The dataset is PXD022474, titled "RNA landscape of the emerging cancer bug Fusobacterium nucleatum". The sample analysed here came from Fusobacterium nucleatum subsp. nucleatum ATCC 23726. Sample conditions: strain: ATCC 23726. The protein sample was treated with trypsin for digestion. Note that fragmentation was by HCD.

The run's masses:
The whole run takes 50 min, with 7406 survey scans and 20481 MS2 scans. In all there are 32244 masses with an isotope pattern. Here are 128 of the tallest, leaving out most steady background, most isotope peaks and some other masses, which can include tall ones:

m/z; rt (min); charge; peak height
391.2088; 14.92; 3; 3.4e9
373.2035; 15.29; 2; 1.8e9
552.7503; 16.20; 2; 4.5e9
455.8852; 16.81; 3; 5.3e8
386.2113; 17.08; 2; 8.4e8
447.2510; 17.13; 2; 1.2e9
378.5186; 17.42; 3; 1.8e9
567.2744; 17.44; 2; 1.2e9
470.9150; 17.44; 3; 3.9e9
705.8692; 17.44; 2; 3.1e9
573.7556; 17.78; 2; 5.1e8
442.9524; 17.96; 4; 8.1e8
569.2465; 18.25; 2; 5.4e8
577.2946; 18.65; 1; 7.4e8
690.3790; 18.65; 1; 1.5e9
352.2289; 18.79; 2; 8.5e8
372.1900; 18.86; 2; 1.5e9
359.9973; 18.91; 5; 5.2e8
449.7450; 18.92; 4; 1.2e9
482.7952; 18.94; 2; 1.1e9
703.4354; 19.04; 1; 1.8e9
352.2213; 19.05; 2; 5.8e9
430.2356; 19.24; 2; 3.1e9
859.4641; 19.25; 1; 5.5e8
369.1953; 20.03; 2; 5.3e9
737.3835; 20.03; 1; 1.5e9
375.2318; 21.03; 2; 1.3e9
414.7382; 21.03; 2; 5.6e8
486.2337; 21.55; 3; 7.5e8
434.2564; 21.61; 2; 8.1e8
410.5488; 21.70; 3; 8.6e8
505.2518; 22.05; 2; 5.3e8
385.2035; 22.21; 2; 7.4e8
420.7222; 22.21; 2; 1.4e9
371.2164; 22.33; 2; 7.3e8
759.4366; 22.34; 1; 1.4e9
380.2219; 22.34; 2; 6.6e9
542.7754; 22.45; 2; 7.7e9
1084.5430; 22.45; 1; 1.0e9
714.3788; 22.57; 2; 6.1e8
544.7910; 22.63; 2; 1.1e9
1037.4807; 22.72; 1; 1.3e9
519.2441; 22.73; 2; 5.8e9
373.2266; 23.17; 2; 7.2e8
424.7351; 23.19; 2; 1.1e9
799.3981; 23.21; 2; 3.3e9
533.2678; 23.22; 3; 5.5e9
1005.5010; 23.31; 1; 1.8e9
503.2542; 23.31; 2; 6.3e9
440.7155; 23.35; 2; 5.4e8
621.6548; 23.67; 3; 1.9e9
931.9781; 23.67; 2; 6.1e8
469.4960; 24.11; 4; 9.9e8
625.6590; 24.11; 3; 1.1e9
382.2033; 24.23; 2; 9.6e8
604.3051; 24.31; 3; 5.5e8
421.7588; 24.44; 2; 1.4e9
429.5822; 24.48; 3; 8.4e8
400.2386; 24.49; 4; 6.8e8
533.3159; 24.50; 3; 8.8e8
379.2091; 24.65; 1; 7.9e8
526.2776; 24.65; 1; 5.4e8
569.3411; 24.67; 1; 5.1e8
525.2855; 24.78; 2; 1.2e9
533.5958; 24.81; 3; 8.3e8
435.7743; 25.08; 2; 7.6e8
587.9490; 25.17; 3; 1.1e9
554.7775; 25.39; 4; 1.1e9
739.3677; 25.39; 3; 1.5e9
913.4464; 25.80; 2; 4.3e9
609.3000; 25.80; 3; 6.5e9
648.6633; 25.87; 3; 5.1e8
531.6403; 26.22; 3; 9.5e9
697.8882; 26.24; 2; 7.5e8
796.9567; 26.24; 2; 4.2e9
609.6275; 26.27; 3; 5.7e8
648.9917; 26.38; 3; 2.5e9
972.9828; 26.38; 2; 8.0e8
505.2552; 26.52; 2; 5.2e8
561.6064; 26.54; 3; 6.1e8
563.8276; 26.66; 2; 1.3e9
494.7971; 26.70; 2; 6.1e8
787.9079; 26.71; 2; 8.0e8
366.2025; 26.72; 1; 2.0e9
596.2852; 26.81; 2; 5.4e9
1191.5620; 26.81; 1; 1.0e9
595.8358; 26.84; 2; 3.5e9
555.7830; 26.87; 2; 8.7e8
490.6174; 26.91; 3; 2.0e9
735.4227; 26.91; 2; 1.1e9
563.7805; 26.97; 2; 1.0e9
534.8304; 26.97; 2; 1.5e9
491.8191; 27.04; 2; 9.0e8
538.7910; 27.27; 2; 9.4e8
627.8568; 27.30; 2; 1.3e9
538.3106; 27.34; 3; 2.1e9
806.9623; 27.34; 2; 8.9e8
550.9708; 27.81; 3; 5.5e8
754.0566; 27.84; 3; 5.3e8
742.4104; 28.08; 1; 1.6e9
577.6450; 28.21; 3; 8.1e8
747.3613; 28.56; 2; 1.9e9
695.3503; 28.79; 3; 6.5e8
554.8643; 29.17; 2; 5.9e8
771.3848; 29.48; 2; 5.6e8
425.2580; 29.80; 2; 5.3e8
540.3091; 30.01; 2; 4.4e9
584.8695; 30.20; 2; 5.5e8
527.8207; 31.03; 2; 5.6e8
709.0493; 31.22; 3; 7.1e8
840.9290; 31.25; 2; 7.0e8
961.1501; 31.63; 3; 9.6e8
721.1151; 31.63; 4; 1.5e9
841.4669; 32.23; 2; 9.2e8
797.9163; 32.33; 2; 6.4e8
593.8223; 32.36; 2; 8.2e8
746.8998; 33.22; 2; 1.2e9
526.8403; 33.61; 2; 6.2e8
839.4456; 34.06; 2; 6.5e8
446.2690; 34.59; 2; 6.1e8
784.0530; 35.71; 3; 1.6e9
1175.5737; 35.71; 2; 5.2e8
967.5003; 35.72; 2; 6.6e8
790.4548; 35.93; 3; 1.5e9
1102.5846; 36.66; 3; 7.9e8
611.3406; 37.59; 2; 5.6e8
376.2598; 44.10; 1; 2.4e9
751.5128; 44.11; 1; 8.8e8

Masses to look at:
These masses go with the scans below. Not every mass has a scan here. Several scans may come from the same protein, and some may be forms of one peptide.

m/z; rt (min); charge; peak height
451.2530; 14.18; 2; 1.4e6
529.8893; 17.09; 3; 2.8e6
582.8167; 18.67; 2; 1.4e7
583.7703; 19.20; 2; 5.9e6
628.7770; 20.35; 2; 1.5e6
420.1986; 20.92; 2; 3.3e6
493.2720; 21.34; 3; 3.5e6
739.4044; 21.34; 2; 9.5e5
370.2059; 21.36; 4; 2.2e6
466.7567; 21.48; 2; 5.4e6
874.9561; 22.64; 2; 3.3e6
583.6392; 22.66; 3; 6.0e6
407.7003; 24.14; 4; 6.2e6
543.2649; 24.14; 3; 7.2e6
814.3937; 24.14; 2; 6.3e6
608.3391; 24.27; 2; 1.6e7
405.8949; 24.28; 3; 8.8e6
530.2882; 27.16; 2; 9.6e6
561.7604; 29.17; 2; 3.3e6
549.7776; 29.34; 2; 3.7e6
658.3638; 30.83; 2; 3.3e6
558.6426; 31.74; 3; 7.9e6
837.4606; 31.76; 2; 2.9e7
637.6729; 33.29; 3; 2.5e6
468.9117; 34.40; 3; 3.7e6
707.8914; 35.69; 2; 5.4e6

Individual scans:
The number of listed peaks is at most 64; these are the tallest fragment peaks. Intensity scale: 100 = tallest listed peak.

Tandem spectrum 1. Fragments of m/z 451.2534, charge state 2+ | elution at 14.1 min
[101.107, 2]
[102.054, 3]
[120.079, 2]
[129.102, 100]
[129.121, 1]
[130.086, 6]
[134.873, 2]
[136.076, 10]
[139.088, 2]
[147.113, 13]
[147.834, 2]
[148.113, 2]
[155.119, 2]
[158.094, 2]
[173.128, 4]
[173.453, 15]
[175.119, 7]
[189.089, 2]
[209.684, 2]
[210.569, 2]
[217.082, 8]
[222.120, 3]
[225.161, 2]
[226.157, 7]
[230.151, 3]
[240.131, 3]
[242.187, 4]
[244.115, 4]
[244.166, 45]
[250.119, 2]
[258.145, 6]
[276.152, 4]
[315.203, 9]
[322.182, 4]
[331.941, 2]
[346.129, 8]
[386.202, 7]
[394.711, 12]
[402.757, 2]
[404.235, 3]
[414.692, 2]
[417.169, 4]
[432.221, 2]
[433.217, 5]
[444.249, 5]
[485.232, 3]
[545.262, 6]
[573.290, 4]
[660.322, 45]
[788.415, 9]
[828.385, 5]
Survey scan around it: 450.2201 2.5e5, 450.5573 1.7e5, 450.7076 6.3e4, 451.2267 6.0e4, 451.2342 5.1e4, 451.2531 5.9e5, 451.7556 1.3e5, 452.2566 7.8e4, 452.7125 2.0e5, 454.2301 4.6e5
Matched peaks:
* 147.113 = y1 +K
* 244.166 = y2 +P
* 315.203 = y3 +A
* 444.249 = y4 +E
* 573.290 = y5 +E
* 660.322 = y6 +S
* 788.415 = y7 +K
* 394.711 = y7^2+
* 242.187 = b2 +LK
* 129.102 = y1-H2O
* 130.086 = y1-NH3
* 226.157 = y2-H2O
* 386.202 = y7-NH3^2+
* 225.161 = b2-NH3
* 101.107 = Imm-K
* 102.054 = Imm-E
Call: LKSEEAPK - confident, 99%
Protein: DHHA1 domain protein (HMPREF0397_1870, D5RF85)

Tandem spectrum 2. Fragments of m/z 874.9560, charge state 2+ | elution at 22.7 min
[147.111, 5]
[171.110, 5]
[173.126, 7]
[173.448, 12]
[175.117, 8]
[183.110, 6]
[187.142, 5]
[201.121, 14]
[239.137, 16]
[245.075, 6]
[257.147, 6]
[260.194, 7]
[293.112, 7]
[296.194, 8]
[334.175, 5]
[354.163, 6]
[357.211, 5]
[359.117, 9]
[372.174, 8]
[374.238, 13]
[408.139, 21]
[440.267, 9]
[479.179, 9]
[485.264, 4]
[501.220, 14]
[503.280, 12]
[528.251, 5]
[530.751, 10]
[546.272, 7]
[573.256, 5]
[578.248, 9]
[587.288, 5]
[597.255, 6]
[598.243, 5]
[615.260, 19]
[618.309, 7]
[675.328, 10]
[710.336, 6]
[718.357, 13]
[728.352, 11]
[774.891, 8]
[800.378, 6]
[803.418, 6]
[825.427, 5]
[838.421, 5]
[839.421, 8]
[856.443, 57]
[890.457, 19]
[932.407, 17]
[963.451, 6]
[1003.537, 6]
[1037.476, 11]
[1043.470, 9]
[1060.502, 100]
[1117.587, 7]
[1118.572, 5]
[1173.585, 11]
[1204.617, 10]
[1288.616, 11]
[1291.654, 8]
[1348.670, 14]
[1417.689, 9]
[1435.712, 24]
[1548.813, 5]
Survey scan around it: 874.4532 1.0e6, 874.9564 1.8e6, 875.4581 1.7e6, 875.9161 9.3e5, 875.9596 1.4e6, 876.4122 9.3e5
Matched peaks:
* 175.117 = y1 +R
* 675.328 = y5
* 803.418 = y6 +K
* 890.457 = y7 +S
* 1003.537 = y8 +L
* 1117.587 = y9 +N
* 1204.617 = y10 +S
* 1291.654 = y11 +S
* 1348.670 = y12 +G
* 1435.712 = y13 +S
* 718.357 = y13^2+
* 1548.813 = y14 +I
* 774.891 = y14^2+
* 825.427 = y15^2+ +T
* 201.121 = b2 +VT
* 1417.689 = y13-H2O
* 183.110 = b2-H2O
* 296.194 = b3-H2O
* 728.352 = b8-H2O
* 173.126 = a2
* 354.163 = EEI-H2O internal
* 372.174 = EEI internal
* 501.220 = EEIE internal
Call: VTISGSSNLSKEEIER - confident, 99%
Protein: Chaperone protein DnaK (dnaK, Q8RH05)
Likely co-fragmented peptide: VAYEDIPYC[+57.0215]AEHRK, 2+, precursor 875.92. Ions: b3 334.175, b5 578.248, y6 800.378, y7 963.451, y8 1060.502, y9 1173.585, y10 1288.616

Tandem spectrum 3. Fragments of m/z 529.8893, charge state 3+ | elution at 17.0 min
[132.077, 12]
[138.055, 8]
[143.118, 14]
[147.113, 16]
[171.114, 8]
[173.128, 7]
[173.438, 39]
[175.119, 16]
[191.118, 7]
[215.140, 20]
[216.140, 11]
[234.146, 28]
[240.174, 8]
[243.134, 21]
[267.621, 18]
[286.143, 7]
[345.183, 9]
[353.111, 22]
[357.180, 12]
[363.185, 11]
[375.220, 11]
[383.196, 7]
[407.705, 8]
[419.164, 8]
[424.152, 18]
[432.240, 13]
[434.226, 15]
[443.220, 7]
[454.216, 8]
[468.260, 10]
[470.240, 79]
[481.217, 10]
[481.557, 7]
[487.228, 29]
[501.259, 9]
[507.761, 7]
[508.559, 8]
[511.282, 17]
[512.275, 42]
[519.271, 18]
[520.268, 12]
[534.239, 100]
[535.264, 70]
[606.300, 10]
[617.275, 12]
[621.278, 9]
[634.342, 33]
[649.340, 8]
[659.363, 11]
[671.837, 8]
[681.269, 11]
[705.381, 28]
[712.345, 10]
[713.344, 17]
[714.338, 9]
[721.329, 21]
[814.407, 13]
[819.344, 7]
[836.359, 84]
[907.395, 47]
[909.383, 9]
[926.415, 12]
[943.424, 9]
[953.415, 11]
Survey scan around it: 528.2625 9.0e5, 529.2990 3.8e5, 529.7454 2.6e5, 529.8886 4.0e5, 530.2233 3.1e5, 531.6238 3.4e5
Matched peaks:
* 175.119 = y1 +R
* 534.239 = y4 +PM[+15.9949]D
* 267.621 = y4^2+
* 681.269 = y5 +M[+15.9949]
* 375.220 = b3 +RFA
* 432.240 = b4 +G
* 519.271 = b5 +S
* 606.300 = b6 +S
* 721.329 = b7 +D
* 836.359 = b8 +D
* 907.395 = b9 +A
* 419.164 = y3-H2O
* 470.240 = y4-CH4SO
* 617.275 = y5-CH4SO
* 501.259 = b5-H2O
* 819.344 = b8-NH3
* 508.559 = precursor-CH4SO^3+
Call: RFAGSSDDAM[+15.9949]PM[+15.9949]DR - confident, 99%
Protein: L-lysine 2,3-aminomutase (kamA, Q8RHX4)

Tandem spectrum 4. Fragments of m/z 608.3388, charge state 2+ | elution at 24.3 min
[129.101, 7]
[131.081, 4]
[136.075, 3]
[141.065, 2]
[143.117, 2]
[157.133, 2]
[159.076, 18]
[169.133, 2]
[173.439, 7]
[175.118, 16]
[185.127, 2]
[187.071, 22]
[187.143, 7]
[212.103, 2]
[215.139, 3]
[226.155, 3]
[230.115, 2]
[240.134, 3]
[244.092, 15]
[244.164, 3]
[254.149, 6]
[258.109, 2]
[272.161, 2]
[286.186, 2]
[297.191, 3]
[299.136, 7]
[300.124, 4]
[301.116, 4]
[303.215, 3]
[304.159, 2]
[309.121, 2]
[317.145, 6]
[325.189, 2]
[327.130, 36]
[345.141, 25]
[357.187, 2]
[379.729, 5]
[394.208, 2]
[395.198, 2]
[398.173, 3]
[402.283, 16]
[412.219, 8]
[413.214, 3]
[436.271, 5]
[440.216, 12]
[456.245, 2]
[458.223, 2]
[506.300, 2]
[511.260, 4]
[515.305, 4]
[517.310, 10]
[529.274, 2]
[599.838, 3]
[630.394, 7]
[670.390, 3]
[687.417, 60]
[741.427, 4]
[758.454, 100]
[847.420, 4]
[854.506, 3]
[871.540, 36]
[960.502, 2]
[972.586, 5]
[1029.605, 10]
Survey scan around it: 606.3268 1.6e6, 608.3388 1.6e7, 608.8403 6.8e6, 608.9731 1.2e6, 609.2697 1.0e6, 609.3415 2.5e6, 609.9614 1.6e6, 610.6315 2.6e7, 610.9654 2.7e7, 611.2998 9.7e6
Matched peaks:
* 175.118 = y1 +R
* 303.215 = y2 +K
* 402.283 = y3 +V
* 517.310 = y4 +D
* 630.394 = y5 +L
* 687.417 = y6 +G
* 758.454 = y7 +A
* 379.729 = y7^2+
* 871.540 = y8 +I
* 436.271 = y8^2+
* 972.586 = y9 +T
* 1029.605 = y10 +G
* 515.305 = y10^2+
* 187.071 = b2 +DA
* 244.092 = b3 +G
* 345.141 = b4 +T
* 458.223 = b5 +I
* 286.186 = y2-NH3
* 670.390 = y6-NH3
* 741.427 = y7-NH3
* 854.506 = y8-NH3
* 506.300 = y10-H2O^2+
* 327.130 = b4-H2O
* 440.216 = b5-H2O
* 159.076 = a2
* 317.145 = a4
* 157.133 = IA-CO internal
* 185.127 = IA internal
* 187.143 = TI-CO internal
* 212.103 = AGT-H2O internal
* 215.139 = TI internal
* 230.115 = AGT internal
* 254.149 = GTI-H2O internal
* 272.161 = GTI internal
Call: DAGTIAGLDVKR - confident, 99%
Protein: Chaperone protein DnaK (dnaK, Q8RH05)

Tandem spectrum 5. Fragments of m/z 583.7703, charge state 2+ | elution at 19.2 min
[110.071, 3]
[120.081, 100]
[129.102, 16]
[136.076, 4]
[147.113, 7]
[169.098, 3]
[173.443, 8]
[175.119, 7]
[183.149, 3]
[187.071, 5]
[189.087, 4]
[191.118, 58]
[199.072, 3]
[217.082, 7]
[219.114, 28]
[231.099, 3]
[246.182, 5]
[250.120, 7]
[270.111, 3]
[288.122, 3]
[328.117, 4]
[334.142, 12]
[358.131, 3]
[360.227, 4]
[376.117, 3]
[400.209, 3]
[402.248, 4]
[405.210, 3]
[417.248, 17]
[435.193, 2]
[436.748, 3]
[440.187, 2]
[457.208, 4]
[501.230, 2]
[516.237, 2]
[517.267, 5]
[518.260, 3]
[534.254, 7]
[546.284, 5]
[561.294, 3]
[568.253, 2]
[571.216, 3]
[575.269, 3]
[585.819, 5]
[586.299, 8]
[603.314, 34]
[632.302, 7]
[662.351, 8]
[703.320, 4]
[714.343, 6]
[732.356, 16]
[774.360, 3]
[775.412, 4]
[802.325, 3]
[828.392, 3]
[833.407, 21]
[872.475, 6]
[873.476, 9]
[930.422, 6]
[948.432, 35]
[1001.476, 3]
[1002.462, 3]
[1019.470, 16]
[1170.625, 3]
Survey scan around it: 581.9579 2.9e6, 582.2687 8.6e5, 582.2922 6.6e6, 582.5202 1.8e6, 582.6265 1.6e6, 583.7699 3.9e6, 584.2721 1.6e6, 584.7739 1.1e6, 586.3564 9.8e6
Matched peaks:
* 147.113 = y1 +K
* 246.182 = y2 +V
* 360.227 = y3 +N
* 417.248 = y4 +G
* 603.314 = y6 +GE
* 732.356 = y7 +E
* 833.407 = y8 +T
* 948.432 = y9 +D
* 1019.470 = y10 +A
* 219.114 = b2 +FA
* 334.142 = b3 +D
* 435.193 = b4 +T
* 129.102 = y1-H2O
* 714.343 = y7-H2O
* 930.422 = y9-H2O
* 501.230 = y10-H2O^2+
* 191.118 = a2
* 187.071 = AD internal
* 189.087 = DT-CO internal
* 199.072 = DT-H2O internal
* 217.082 = DT internal
* 231.099 = TE internal
* 270.111 = ADT-H2O internal
* 288.122 = ADT internal
* 120.081 = Imm-F
Call: FADTEGEGNVK - confident, 99%
Protein: Ribonucleoside-diphosphate reductase subunit beta (nrdB, D5RET1)

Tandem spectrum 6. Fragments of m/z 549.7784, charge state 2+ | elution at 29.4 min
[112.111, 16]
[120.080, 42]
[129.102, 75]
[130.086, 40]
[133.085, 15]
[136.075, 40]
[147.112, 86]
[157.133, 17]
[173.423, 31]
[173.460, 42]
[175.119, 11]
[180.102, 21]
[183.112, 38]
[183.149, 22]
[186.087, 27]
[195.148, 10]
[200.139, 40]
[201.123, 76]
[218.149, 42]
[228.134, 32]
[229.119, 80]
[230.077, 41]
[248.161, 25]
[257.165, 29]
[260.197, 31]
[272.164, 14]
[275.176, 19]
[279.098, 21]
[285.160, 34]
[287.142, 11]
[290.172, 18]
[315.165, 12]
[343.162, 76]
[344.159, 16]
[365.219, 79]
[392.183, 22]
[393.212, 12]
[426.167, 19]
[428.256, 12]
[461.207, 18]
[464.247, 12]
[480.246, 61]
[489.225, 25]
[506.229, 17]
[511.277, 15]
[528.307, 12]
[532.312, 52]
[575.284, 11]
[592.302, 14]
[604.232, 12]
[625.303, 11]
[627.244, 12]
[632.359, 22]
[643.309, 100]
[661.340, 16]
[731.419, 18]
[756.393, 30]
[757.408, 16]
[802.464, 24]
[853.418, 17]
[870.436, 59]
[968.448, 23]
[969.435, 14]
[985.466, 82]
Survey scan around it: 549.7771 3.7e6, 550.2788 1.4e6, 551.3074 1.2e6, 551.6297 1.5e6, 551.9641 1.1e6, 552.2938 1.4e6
Matched peaks:
* 147.112 = y1 +K
* 218.149 = y2 +A
* 365.219 = y3 +F
* 480.246 = y4 +D
* 643.309 = y5 +Y
* 756.393 = y6 +L
* 870.436 = y7 +N
* 985.466 = y8 +D
* 229.119 = b2 +ID
* 343.162 = b3 +N
* 129.102 = y1-H2O
* 130.086 = y1-NH3
* 200.139 = y2-H2O
* 625.303 = y5-H2O
* 853.418 = y7-NH3
* 201.123 = a2
* 315.165 = a3
* 228.134 = NL internal
* 230.077 = DN internal
* 279.098 = YD internal
* 392.183 = LYD internal
* 426.167 = YDF internal
* 506.229 = DNLY internal
* 120.080 = Imm-F
* 136.075 = Imm-Y
Call: IDNLYDFAK - confident, 99%
Protein: DHHA1 domain protein (HMPREF0397_1870, D5RF85)

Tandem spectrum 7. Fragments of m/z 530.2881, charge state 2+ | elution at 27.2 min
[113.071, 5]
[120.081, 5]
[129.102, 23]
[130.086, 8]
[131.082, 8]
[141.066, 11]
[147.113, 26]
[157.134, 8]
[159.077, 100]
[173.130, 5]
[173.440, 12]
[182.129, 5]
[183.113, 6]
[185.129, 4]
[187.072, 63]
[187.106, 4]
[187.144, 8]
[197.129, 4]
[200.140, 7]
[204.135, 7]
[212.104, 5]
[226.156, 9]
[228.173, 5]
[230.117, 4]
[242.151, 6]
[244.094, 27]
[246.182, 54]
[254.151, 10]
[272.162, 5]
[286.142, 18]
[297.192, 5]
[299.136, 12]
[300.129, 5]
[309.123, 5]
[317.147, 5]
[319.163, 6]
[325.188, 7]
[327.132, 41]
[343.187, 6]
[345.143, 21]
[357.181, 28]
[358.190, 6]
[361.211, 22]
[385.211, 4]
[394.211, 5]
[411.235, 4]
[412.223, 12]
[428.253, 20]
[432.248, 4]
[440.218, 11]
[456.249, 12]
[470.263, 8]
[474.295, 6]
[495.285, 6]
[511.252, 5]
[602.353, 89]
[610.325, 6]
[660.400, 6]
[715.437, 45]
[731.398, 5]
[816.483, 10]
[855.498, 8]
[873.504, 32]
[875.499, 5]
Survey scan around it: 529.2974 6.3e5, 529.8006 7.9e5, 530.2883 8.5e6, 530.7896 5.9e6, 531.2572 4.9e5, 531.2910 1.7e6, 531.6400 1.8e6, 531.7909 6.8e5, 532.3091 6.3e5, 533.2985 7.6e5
Relative to scan 4, this peptide measures about 156.10 Da lighter. The peaks in common include that scan's b2, b3 and b4. Shifted by that mass: that scan's y2 to 147.113 (y1 here), y3 to 246.182 (y2 here), y4 to 361.211 (y3 here), y5 to 474.295 (y4 here), y7 to 602.353 (y6 here).
Matched peaks:
* 147.113 = y1 +K
* 246.182 = y2 +V
* 361.211 = y3 +D
* 474.295 = y4 +L
* 602.353 = y6 +AG
* 715.437 = y7 +I
* 816.483 = y8 +T
* 873.504 = y9 +G
* 187.072 = b2 +DA
* 244.094 = b3 +G
* 345.143 = b4 +T
* 129.102 = y1-H2O
* 130.086 = y1-NH3
* 228.173 = y2-H2O
* 855.498 = y9-H2O
* 428.253 = y9-H2O^2+
* 327.132 = b4-H2O
* 440.218 = b5-H2O
* 511.252 = b6-H2O
* 159.077 = a2
* 317.147 = a4
* 157.134 = IA-CO internal
* 185.129 = IA internal
* 242.151 = IAG internal
* 254.151 = GTI-H2O internal
* 272.162 = GTI internal
* 286.142 = GLD internal
* 357.181 = AGLD internal
* 385.211 = GLDV internal
Call: DAGTIAGLDVK - confident, 99%
Protein: Chaperone protein DnaK (dnaK, Q8RH05)

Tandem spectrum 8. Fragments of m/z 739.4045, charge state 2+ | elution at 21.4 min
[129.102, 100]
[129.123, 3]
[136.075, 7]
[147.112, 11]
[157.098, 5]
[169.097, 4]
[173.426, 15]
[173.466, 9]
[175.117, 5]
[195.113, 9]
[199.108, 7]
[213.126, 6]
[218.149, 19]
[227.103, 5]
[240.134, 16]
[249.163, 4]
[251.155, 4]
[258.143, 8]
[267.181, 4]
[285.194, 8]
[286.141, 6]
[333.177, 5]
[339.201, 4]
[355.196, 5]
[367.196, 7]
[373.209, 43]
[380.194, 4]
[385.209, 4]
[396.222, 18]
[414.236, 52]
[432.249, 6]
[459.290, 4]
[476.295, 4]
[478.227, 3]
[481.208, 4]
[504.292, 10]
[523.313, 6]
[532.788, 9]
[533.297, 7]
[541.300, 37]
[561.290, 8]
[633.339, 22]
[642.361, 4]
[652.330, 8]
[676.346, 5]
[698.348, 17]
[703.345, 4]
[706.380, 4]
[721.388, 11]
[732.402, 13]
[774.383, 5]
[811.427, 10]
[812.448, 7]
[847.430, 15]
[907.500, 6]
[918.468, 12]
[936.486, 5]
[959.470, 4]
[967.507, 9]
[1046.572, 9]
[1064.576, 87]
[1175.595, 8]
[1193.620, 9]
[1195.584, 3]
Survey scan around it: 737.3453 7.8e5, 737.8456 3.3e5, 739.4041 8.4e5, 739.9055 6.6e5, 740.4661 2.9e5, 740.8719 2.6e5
Matched peaks:
* 147.112 = y1 +K
* 218.149 = y2 +A
* 333.177 = y3 +D
* 432.249 = y4 +V
* 561.290 = y5 +E
* 698.348 = y6 +H
* 811.427 = y7 +L
* 967.507 = y9 +GV
* 1064.576 = y10 +P
* 532.788 = y10^2+
* 1193.620 = y11 +E
* 157.098 = b2 +GV
* 285.194 = b3 +K
* 414.236 = b4 +E
* 1046.572 = b10
* 1175.595 = y11-H2O
* 267.181 = b3-H2O
* 396.222 = b4-H2O
* 129.102 = a2
* 199.108 = EP-CO internal
* 227.103 = EP internal
* 240.134 = KE-H2O internal
* 258.143 = KE internal
* 286.141 = VDA internal
* 355.196 = KEP internal
* 380.194 = LHE internal
* 481.208 = HEVD internal
* 504.292 = PGVLH internal
* 633.339 = PGVLHE internal
Call: GVKEPGVLHEVDAK - confident, 99%
Protein: Electron transfer flavoprotein domain protein (etfB, D5RDU8)

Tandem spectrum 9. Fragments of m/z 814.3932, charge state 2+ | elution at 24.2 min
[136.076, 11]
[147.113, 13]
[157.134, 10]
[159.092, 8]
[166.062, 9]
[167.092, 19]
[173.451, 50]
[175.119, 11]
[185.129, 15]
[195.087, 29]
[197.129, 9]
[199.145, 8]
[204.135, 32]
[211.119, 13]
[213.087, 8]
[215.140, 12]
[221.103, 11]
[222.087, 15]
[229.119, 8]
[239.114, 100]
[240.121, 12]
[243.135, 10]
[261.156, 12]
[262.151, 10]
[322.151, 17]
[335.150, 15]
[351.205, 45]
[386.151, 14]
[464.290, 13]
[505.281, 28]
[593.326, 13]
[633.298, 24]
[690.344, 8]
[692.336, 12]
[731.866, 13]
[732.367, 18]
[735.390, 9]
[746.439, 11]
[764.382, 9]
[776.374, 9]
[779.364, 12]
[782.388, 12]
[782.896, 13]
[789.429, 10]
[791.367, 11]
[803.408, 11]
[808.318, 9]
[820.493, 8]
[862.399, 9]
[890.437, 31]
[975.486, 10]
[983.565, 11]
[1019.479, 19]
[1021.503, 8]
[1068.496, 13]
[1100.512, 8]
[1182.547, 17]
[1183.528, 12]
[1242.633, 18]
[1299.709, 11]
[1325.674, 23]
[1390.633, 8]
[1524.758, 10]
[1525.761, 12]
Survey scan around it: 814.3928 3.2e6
Matched peaks:
* 147.113 = y1 +K
* 204.135 = y2 +G
* 351.205 = y3 +F
* 464.290 = y4 +I
* 593.326 = y5 +E
* 820.493 = y7 +KV
* 983.565 = y8 +Y
* 1242.633 = y11 +GSD
* 239.114 = b2 +TH
* 386.151 = b3 +M[+15.9949]
* 1325.674 = y12-CH4SO
* 221.103 = b2-H2O
* 322.151 = b3-CH4SO
* 211.119 = a2
* 136.076 = Imm-Y
Call: THM[+15.9949]GSDYKVEIFGK - confident, 99%
Protein: Chaperone protein DnaK (dnaK, Q8RH05)

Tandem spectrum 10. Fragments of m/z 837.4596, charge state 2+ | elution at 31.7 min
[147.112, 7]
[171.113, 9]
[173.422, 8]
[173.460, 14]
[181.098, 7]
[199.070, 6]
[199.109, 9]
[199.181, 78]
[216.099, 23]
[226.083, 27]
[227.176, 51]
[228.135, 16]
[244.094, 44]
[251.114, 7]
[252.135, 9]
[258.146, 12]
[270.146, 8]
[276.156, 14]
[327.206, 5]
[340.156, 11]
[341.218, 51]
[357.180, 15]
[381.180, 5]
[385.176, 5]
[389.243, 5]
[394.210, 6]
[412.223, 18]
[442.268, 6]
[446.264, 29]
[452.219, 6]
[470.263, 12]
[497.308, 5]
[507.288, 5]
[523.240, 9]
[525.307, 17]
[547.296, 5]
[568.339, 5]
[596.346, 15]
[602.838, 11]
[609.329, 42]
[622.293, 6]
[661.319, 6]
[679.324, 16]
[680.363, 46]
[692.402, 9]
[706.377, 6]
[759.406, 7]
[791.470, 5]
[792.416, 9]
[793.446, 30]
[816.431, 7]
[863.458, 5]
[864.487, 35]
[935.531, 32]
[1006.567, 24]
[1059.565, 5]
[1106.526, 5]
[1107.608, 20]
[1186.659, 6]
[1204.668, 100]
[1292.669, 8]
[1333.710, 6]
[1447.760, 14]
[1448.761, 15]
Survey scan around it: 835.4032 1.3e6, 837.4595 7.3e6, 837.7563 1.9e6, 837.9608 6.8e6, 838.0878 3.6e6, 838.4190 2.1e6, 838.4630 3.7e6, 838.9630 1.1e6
Matched peaks:
* 147.112 = y1 +K
* 276.156 = y2 +E
* 389.243 = y3 +L
* 446.264 = y4 +G
* 609.329 = y5 +Y
* 680.363 = y6 +A
* 793.446 = y7 +L
* 864.487 = y8 +A
* 935.531 = y9 +A
* 1006.567 = y10 +A
* 1107.608 = y11 +T
* 1204.668 = y12 +P
* 602.838 = y12^2+
* 1333.710 = y13 +E
* 1447.760 = y14 +N
* 227.176 = b2 +II
* 341.218 = b3 +N
* 470.263 = b4 +E
* 258.146 = y2-H2O
* 1186.659 = y12-H2O
* 792.416 = b8-H2O
* 863.458 = b9-H2O
* 199.181 = a2
* 442.268 = a4
* 171.113 = GL internal
* 181.098 = PT-H2O internal
* 199.109 = PT internal
* 216.099 = NE-CO internal
* 226.083 = NE-H2O internal
* 228.135 = IN internal
* 244.094 = NE internal
* 252.135 = PTA-H2O internal
* 270.146 = PTA internal
* 327.206 = AAAL internal
* 357.180 = INE internal
* 412.223 = PTAAA internal
* 525.307 = PTAAAL internal
* 1448.761 = y14 iso1
Call: IINEPTAAALAYGLEK - confident, 99%
Protein: Chaperone protein DnaK (dnaK, Q8RH05)

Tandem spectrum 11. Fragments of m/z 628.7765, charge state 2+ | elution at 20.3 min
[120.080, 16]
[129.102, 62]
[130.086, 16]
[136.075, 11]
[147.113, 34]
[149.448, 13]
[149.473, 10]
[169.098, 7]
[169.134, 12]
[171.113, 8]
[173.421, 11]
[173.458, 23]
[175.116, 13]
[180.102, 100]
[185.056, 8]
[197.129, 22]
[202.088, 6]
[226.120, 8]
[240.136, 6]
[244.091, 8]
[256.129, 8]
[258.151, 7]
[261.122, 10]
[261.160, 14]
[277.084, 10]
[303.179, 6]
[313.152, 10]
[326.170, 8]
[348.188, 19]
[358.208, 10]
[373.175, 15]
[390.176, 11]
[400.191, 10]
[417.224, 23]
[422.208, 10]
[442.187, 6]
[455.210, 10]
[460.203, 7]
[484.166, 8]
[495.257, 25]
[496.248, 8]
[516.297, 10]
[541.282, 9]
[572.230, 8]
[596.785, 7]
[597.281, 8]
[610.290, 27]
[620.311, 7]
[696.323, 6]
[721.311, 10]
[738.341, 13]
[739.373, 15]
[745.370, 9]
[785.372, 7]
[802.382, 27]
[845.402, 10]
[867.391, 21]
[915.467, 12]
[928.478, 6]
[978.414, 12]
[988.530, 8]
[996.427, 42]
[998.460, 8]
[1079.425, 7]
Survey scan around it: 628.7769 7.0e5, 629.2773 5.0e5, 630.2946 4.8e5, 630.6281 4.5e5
Matched peaks:
* 147.113 = y1 +K
* 261.160 = y2 +N
* 348.188 = y3 +S
* 495.257 = y4 +F
* 610.290 = y5 +D
* 738.341 = y6 +Q
* 867.391 = y7 +E
* 996.427 = y8 +E
* 572.230 = y9^2+ +M[+15.9949]
* 261.122 = b2 +LM[+15.9949]
* 390.176 = b3 +E
* 129.102 = y1-H2O
* 130.086 = y1-NH3
* 721.311 = y6-NH3
* 978.414 = y8-H2O
* 197.129 = b2-CH4SO
* 326.170 = b3-CH4SO
* 455.210 = b4-CH4SO
* 120.080 = Imm-F
Call: LM[+15.9949]EEQDFSNK - confident, 99%
Protein: Ribosomal protein L11 methyltransferase (prmA, Q8R6G7)

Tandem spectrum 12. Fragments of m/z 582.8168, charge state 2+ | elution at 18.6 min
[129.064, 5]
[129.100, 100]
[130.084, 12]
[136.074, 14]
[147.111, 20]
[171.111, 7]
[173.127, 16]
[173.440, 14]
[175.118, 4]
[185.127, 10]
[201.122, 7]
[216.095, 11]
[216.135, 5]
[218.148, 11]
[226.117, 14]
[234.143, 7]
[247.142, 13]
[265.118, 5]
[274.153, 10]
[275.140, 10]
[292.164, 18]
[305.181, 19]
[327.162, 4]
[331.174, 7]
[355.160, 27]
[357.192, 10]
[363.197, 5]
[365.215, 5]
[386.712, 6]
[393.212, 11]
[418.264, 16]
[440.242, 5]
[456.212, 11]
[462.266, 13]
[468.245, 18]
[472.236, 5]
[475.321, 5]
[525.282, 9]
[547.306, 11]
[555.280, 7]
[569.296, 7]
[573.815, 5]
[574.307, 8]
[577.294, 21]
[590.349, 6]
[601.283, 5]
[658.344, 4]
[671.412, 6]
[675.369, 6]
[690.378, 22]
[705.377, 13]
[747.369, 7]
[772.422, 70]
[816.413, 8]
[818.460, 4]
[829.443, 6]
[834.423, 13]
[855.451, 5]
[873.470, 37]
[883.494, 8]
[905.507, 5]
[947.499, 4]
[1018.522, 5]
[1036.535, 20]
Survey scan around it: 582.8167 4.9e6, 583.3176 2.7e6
Matched peaks:
* 147.111 = y1 +K
* 218.148 = y2 +A
* 305.181 = y3 +S
* 418.264 = y4 +I
* 547.306 = y5 +E
* 274.153 = y5^2+
* 675.369 = y6 +Q
* 772.422 = y7 +P
* 386.712 = y7^2+
* 873.470 = y8 +T
* 1036.535 = y9 +Y
* 292.164 = b2 +KY
* 393.212 = b3 +T
* 747.369 = b6 +PQE
* 947.499 = b8 +IS
* 1018.522 = b9 +A
* 129.100 = y1-H2O
* 130.084 = y1-NH3
* 201.122 = y2-NH3
* 658.344 = y6-NH3
* 855.451 = y8-H2O
* 275.140 = b2-NH3
* 365.215 = a3
* 573.815 = precursor-H2O^2+
* 574.307 = precursor-NH3^2+
* 226.117 = PQ internal
* 265.118 = YT internal
* 355.160 = PQE internal
* 468.245 = PQEI internal
* 555.280 = PQEIS internal
* 136.074 = Imm-Y
Call: KYTPQEISAK - confident, 99%
Protein: Chaperone protein DnaK (dnaK, Q8RH05)

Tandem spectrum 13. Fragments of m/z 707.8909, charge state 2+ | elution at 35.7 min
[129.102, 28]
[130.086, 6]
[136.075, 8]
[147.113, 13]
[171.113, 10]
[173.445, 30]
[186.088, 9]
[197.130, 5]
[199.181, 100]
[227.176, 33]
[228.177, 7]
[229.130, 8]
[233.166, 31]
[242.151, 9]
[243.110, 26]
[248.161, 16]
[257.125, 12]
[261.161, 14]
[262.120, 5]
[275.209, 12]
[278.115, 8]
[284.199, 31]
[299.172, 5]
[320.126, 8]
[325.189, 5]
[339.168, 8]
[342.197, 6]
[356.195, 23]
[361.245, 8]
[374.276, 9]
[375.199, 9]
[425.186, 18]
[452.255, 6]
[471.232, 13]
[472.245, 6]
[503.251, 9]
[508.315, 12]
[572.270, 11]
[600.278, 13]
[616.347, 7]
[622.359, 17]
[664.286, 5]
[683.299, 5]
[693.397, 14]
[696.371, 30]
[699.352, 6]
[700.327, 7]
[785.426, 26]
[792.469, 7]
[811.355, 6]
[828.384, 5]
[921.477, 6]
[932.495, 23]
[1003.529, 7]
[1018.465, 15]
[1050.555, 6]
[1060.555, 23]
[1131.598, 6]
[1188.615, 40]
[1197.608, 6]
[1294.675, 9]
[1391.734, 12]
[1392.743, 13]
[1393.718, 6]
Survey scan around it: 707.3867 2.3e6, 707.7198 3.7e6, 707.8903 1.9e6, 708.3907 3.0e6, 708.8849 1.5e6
Matched peaks:
* 147.113 = y1 +K
* 248.161 = y2 +T
* 361.245 = y3 +I
* 508.315 = y4 +F
* 622.359 = y5 +N
* 785.426 = y6 +Y
* 932.495 = y7 +F
* 1003.529 = y8 +A
* 1060.555 = y9 +G
* 1131.598 = y10 +A
* 1188.615 = y11 +G
* 227.176 = b2 +IL
* 284.199 = b3 +G
* 129.102 = y1-H2O
* 130.086 = y1-NH3
* 199.181 = a2
* 171.113 = LG internal
* 186.088 = GAG internal
* 242.151 = LGA internal
* 257.125 = GAGA internal
* 262.120 = NF internal
* 278.115 = YN internal
* 299.172 = LGAG internal
* 425.186 = FYN internal
* 136.075 = Imm-Y
Call: ILGAGAFYNFITK - confident, 99%
Protein: DHHA1 domain protein (HMPREF0397_1870, D5RF85)
Likely co-fragmented peptide: FLNQLLPPFEEVGFDVKK, 3+, precursor 707.39. Ions: b2 261.161, y2 275.209, y3 374.276, b5 616.347, y6 693.397, y7 792.469, y9 1050.555, y11 1294.675, y12 1391.734

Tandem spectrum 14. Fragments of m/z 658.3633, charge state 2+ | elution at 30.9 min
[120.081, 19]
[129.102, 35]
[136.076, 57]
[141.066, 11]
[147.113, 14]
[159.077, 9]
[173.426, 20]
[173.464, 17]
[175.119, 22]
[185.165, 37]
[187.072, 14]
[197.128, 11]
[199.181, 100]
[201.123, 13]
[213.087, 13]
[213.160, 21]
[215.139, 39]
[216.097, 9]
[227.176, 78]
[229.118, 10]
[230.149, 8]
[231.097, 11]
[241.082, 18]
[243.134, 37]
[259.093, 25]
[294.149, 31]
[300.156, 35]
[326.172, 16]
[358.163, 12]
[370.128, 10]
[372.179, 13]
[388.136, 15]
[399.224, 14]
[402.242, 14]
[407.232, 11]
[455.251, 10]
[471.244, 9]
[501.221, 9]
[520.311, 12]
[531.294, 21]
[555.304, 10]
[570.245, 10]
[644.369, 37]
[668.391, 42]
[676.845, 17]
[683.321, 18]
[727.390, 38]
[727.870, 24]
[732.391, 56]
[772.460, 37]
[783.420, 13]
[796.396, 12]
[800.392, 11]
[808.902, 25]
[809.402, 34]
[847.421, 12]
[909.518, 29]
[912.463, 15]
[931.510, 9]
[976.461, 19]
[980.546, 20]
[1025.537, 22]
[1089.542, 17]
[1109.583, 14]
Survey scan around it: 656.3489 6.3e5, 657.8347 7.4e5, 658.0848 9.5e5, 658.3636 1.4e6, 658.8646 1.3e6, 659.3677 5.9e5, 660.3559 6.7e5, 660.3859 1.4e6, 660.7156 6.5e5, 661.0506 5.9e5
Matched peaks:
* 147.113 = y1 +K
* 294.149 = y2 +M[+15.9949]
* 407.232 = y3 +I
* 520.311 = y4 +L
* 732.391 = y6 +PD
* 847.421 = y7 +D
* 976.461 = y8 +E
* 1089.542 = y9 +L
* 227.176 = b2 +IL
* 796.396 = b7
* 129.102 = y1-H2O
* 230.149 = y2-CH4SO
* 668.391 = y6-CH4SO
* 783.420 = y7-CH4SO
* 912.463 = y8-CH4SO
* 199.181 = a2
* 326.172 = PDL internal
* 471.244 = LLED internal
Call: ILLEDPDLIM[+15.9949]K - confident, 99%
Protein: Periplasmic binding protein (HMPREF0397_0129, D5RA94)

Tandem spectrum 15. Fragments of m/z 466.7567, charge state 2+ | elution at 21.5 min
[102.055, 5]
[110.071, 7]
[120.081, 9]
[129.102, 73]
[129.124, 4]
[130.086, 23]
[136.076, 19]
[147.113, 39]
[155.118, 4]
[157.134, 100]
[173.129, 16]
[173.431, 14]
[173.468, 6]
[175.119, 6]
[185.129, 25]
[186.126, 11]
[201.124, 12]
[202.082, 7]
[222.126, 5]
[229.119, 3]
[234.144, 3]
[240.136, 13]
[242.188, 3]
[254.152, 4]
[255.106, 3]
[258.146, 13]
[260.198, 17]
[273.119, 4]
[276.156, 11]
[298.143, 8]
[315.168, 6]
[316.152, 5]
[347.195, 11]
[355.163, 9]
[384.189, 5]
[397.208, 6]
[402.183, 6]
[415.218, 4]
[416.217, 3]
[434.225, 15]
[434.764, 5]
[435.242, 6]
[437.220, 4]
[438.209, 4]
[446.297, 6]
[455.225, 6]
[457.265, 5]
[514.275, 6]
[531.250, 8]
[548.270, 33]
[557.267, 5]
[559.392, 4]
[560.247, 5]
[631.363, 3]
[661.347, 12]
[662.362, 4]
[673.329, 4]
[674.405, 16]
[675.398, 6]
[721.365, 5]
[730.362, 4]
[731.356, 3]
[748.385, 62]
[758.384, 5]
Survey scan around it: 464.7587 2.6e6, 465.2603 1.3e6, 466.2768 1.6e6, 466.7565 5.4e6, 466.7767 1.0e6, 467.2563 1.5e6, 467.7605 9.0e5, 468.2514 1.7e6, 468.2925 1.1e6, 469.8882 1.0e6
Matched peaks:
* 147.113 = y1 +K
* 276.156 = y2 +E
* 347.195 = y3 +A
* 434.225 = y4 +S
* 548.270 = y5 +N
* 661.347 = y6 +I
* 748.385 = y7 +S
* 185.129 = b2 +AL
* 129.102 = y1-H2O
* 130.086 = y1-NH3
* 258.146 = y2-H2O
* 416.217 = y4-H2O
* 731.356 = y7-NH3
* 254.152 = b3-H2O
* 157.134 = a2
* 173.129 = LS-CO internal
* 201.124 = LS internal
* 202.082 = NS internal
* 273.119 = NSA internal
* 315.168 = SIN internal
* 102.055 = Imm-E
Call: ALSINSAEK - confident, 99%
Protein: DHHA1 domain protein (HMPREF0397_1870, D5RF85)

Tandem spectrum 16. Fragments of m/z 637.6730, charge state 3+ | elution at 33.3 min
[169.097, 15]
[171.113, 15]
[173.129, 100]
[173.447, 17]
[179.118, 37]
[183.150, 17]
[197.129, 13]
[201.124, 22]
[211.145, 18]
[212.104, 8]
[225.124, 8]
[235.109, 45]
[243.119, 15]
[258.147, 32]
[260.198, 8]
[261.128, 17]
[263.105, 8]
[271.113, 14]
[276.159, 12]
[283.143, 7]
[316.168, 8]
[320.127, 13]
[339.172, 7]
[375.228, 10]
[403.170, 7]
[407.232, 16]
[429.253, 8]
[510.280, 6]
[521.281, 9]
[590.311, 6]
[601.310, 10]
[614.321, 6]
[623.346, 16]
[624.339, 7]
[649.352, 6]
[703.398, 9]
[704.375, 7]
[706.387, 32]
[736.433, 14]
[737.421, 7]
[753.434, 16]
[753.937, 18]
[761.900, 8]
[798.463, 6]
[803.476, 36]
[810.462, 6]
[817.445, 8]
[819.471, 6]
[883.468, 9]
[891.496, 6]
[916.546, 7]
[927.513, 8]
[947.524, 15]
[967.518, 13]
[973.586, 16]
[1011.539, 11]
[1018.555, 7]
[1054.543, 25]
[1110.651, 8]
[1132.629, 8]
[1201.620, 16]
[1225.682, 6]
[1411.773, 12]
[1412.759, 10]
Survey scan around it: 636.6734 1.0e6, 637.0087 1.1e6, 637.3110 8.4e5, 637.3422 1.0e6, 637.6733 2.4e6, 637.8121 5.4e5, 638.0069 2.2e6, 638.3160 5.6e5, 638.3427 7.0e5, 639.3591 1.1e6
Matched peaks:
* 407.232 = y3 +PYK
* 521.281 = y4 +N
* 967.518 = y8
* 1054.543 = y9 +S
* 1201.620 = y10 +F
* 601.310 = y10^2+
* 1411.773 = y12 +PL
* 706.387 = y12^2+
* 201.124 = b2 +SL
* 258.147 = b3 +G
* 649.352 = y11-NH3^2+
* 761.900 = y13-H2O^2+
* 173.129 = a2
Call: SLGLEPLFSGFNKNPYK - fairly confident, 90%
Protein: Ribonucleoside-diphosphate reductase subunit beta (nrdB, D5RET1)

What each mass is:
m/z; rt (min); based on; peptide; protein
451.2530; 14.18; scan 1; LKSEEAPK; DHHA1 domain protein (D5RF85)
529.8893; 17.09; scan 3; RFAGSSDDAM[+15.9949]PM[+15.9949]DR; kamA
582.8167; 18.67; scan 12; KYTPQEISAK; dnaK
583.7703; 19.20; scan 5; FADTEGEGNVK; nrdB
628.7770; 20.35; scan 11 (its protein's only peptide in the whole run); LM[+15.9949]EEQDFSNK; prmA (rests on one peptide)
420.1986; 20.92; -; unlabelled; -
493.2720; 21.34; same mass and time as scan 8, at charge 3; GVKEPGVLHEVDAK; etfB
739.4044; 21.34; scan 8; GVKEPGVLHEVDAK; etfB
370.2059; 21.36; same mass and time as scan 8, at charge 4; GVKEPGVLHEVDAK; etfB
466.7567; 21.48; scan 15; ALSINSAEK; DHHA1 domain protein (D5RF85)
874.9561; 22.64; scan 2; VTISGSSNLSKEEIER; dnaK
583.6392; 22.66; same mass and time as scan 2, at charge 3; VTISGSSNLSKEEIER; dnaK
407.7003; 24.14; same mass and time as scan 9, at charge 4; THM[+15.9949]GSDYKVEIFGK; dnaK
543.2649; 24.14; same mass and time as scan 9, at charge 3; THM[+15.9949]GSDYKVEIFGK; dnaK
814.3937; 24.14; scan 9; THM[+15.9949]GSDYKVEIFGK; dnaK
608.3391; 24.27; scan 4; DAGTIAGLDVKR; dnaK
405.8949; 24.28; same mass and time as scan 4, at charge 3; DAGTIAGLDVKR; dnaK
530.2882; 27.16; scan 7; DAGTIAGLDVK; dnaK
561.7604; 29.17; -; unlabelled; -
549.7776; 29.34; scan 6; IDNLYDFAK; DHHA1 domain protein (D5RF85)
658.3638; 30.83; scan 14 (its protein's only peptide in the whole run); ILLEDPDLIM[+15.9949]K; Periplasmic binding protein (D5RA94) (rests on one peptide)
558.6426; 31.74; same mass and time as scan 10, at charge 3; IINEPTAAALAYGLEK; dnaK
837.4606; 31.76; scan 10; IINEPTAAALAYGLEK; dnaK
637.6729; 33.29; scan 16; SLGLEPLFSGFNKNPYK; nrdB
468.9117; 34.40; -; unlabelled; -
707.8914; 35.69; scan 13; ILGAGAFYNFITK; DHHA1 domain protein (D5RF85)

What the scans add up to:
- Scans 1, 6, 13 and 15: 4 peptides of DHHA1 domain protein (HMPREF0397_1870, D5RF85). These scans cover residues 10-17, 192-213 and 239-247 of its 358 residues.
- Scans 2, 4, 7, 9, 10 and 12: 6 peptides of Chaperone protein DnaK (dnaK, Q8RH05). These scans cover residues 71-94, 132-159 and 470-485 of its 607 residues.
- Scans 5 and 16: 2 peptides of Ribonucleoside-diphosphate reductase subunit beta (nrdB, D5RET1). These scans cover residues 294-310 and 315-325 of its 348 residues.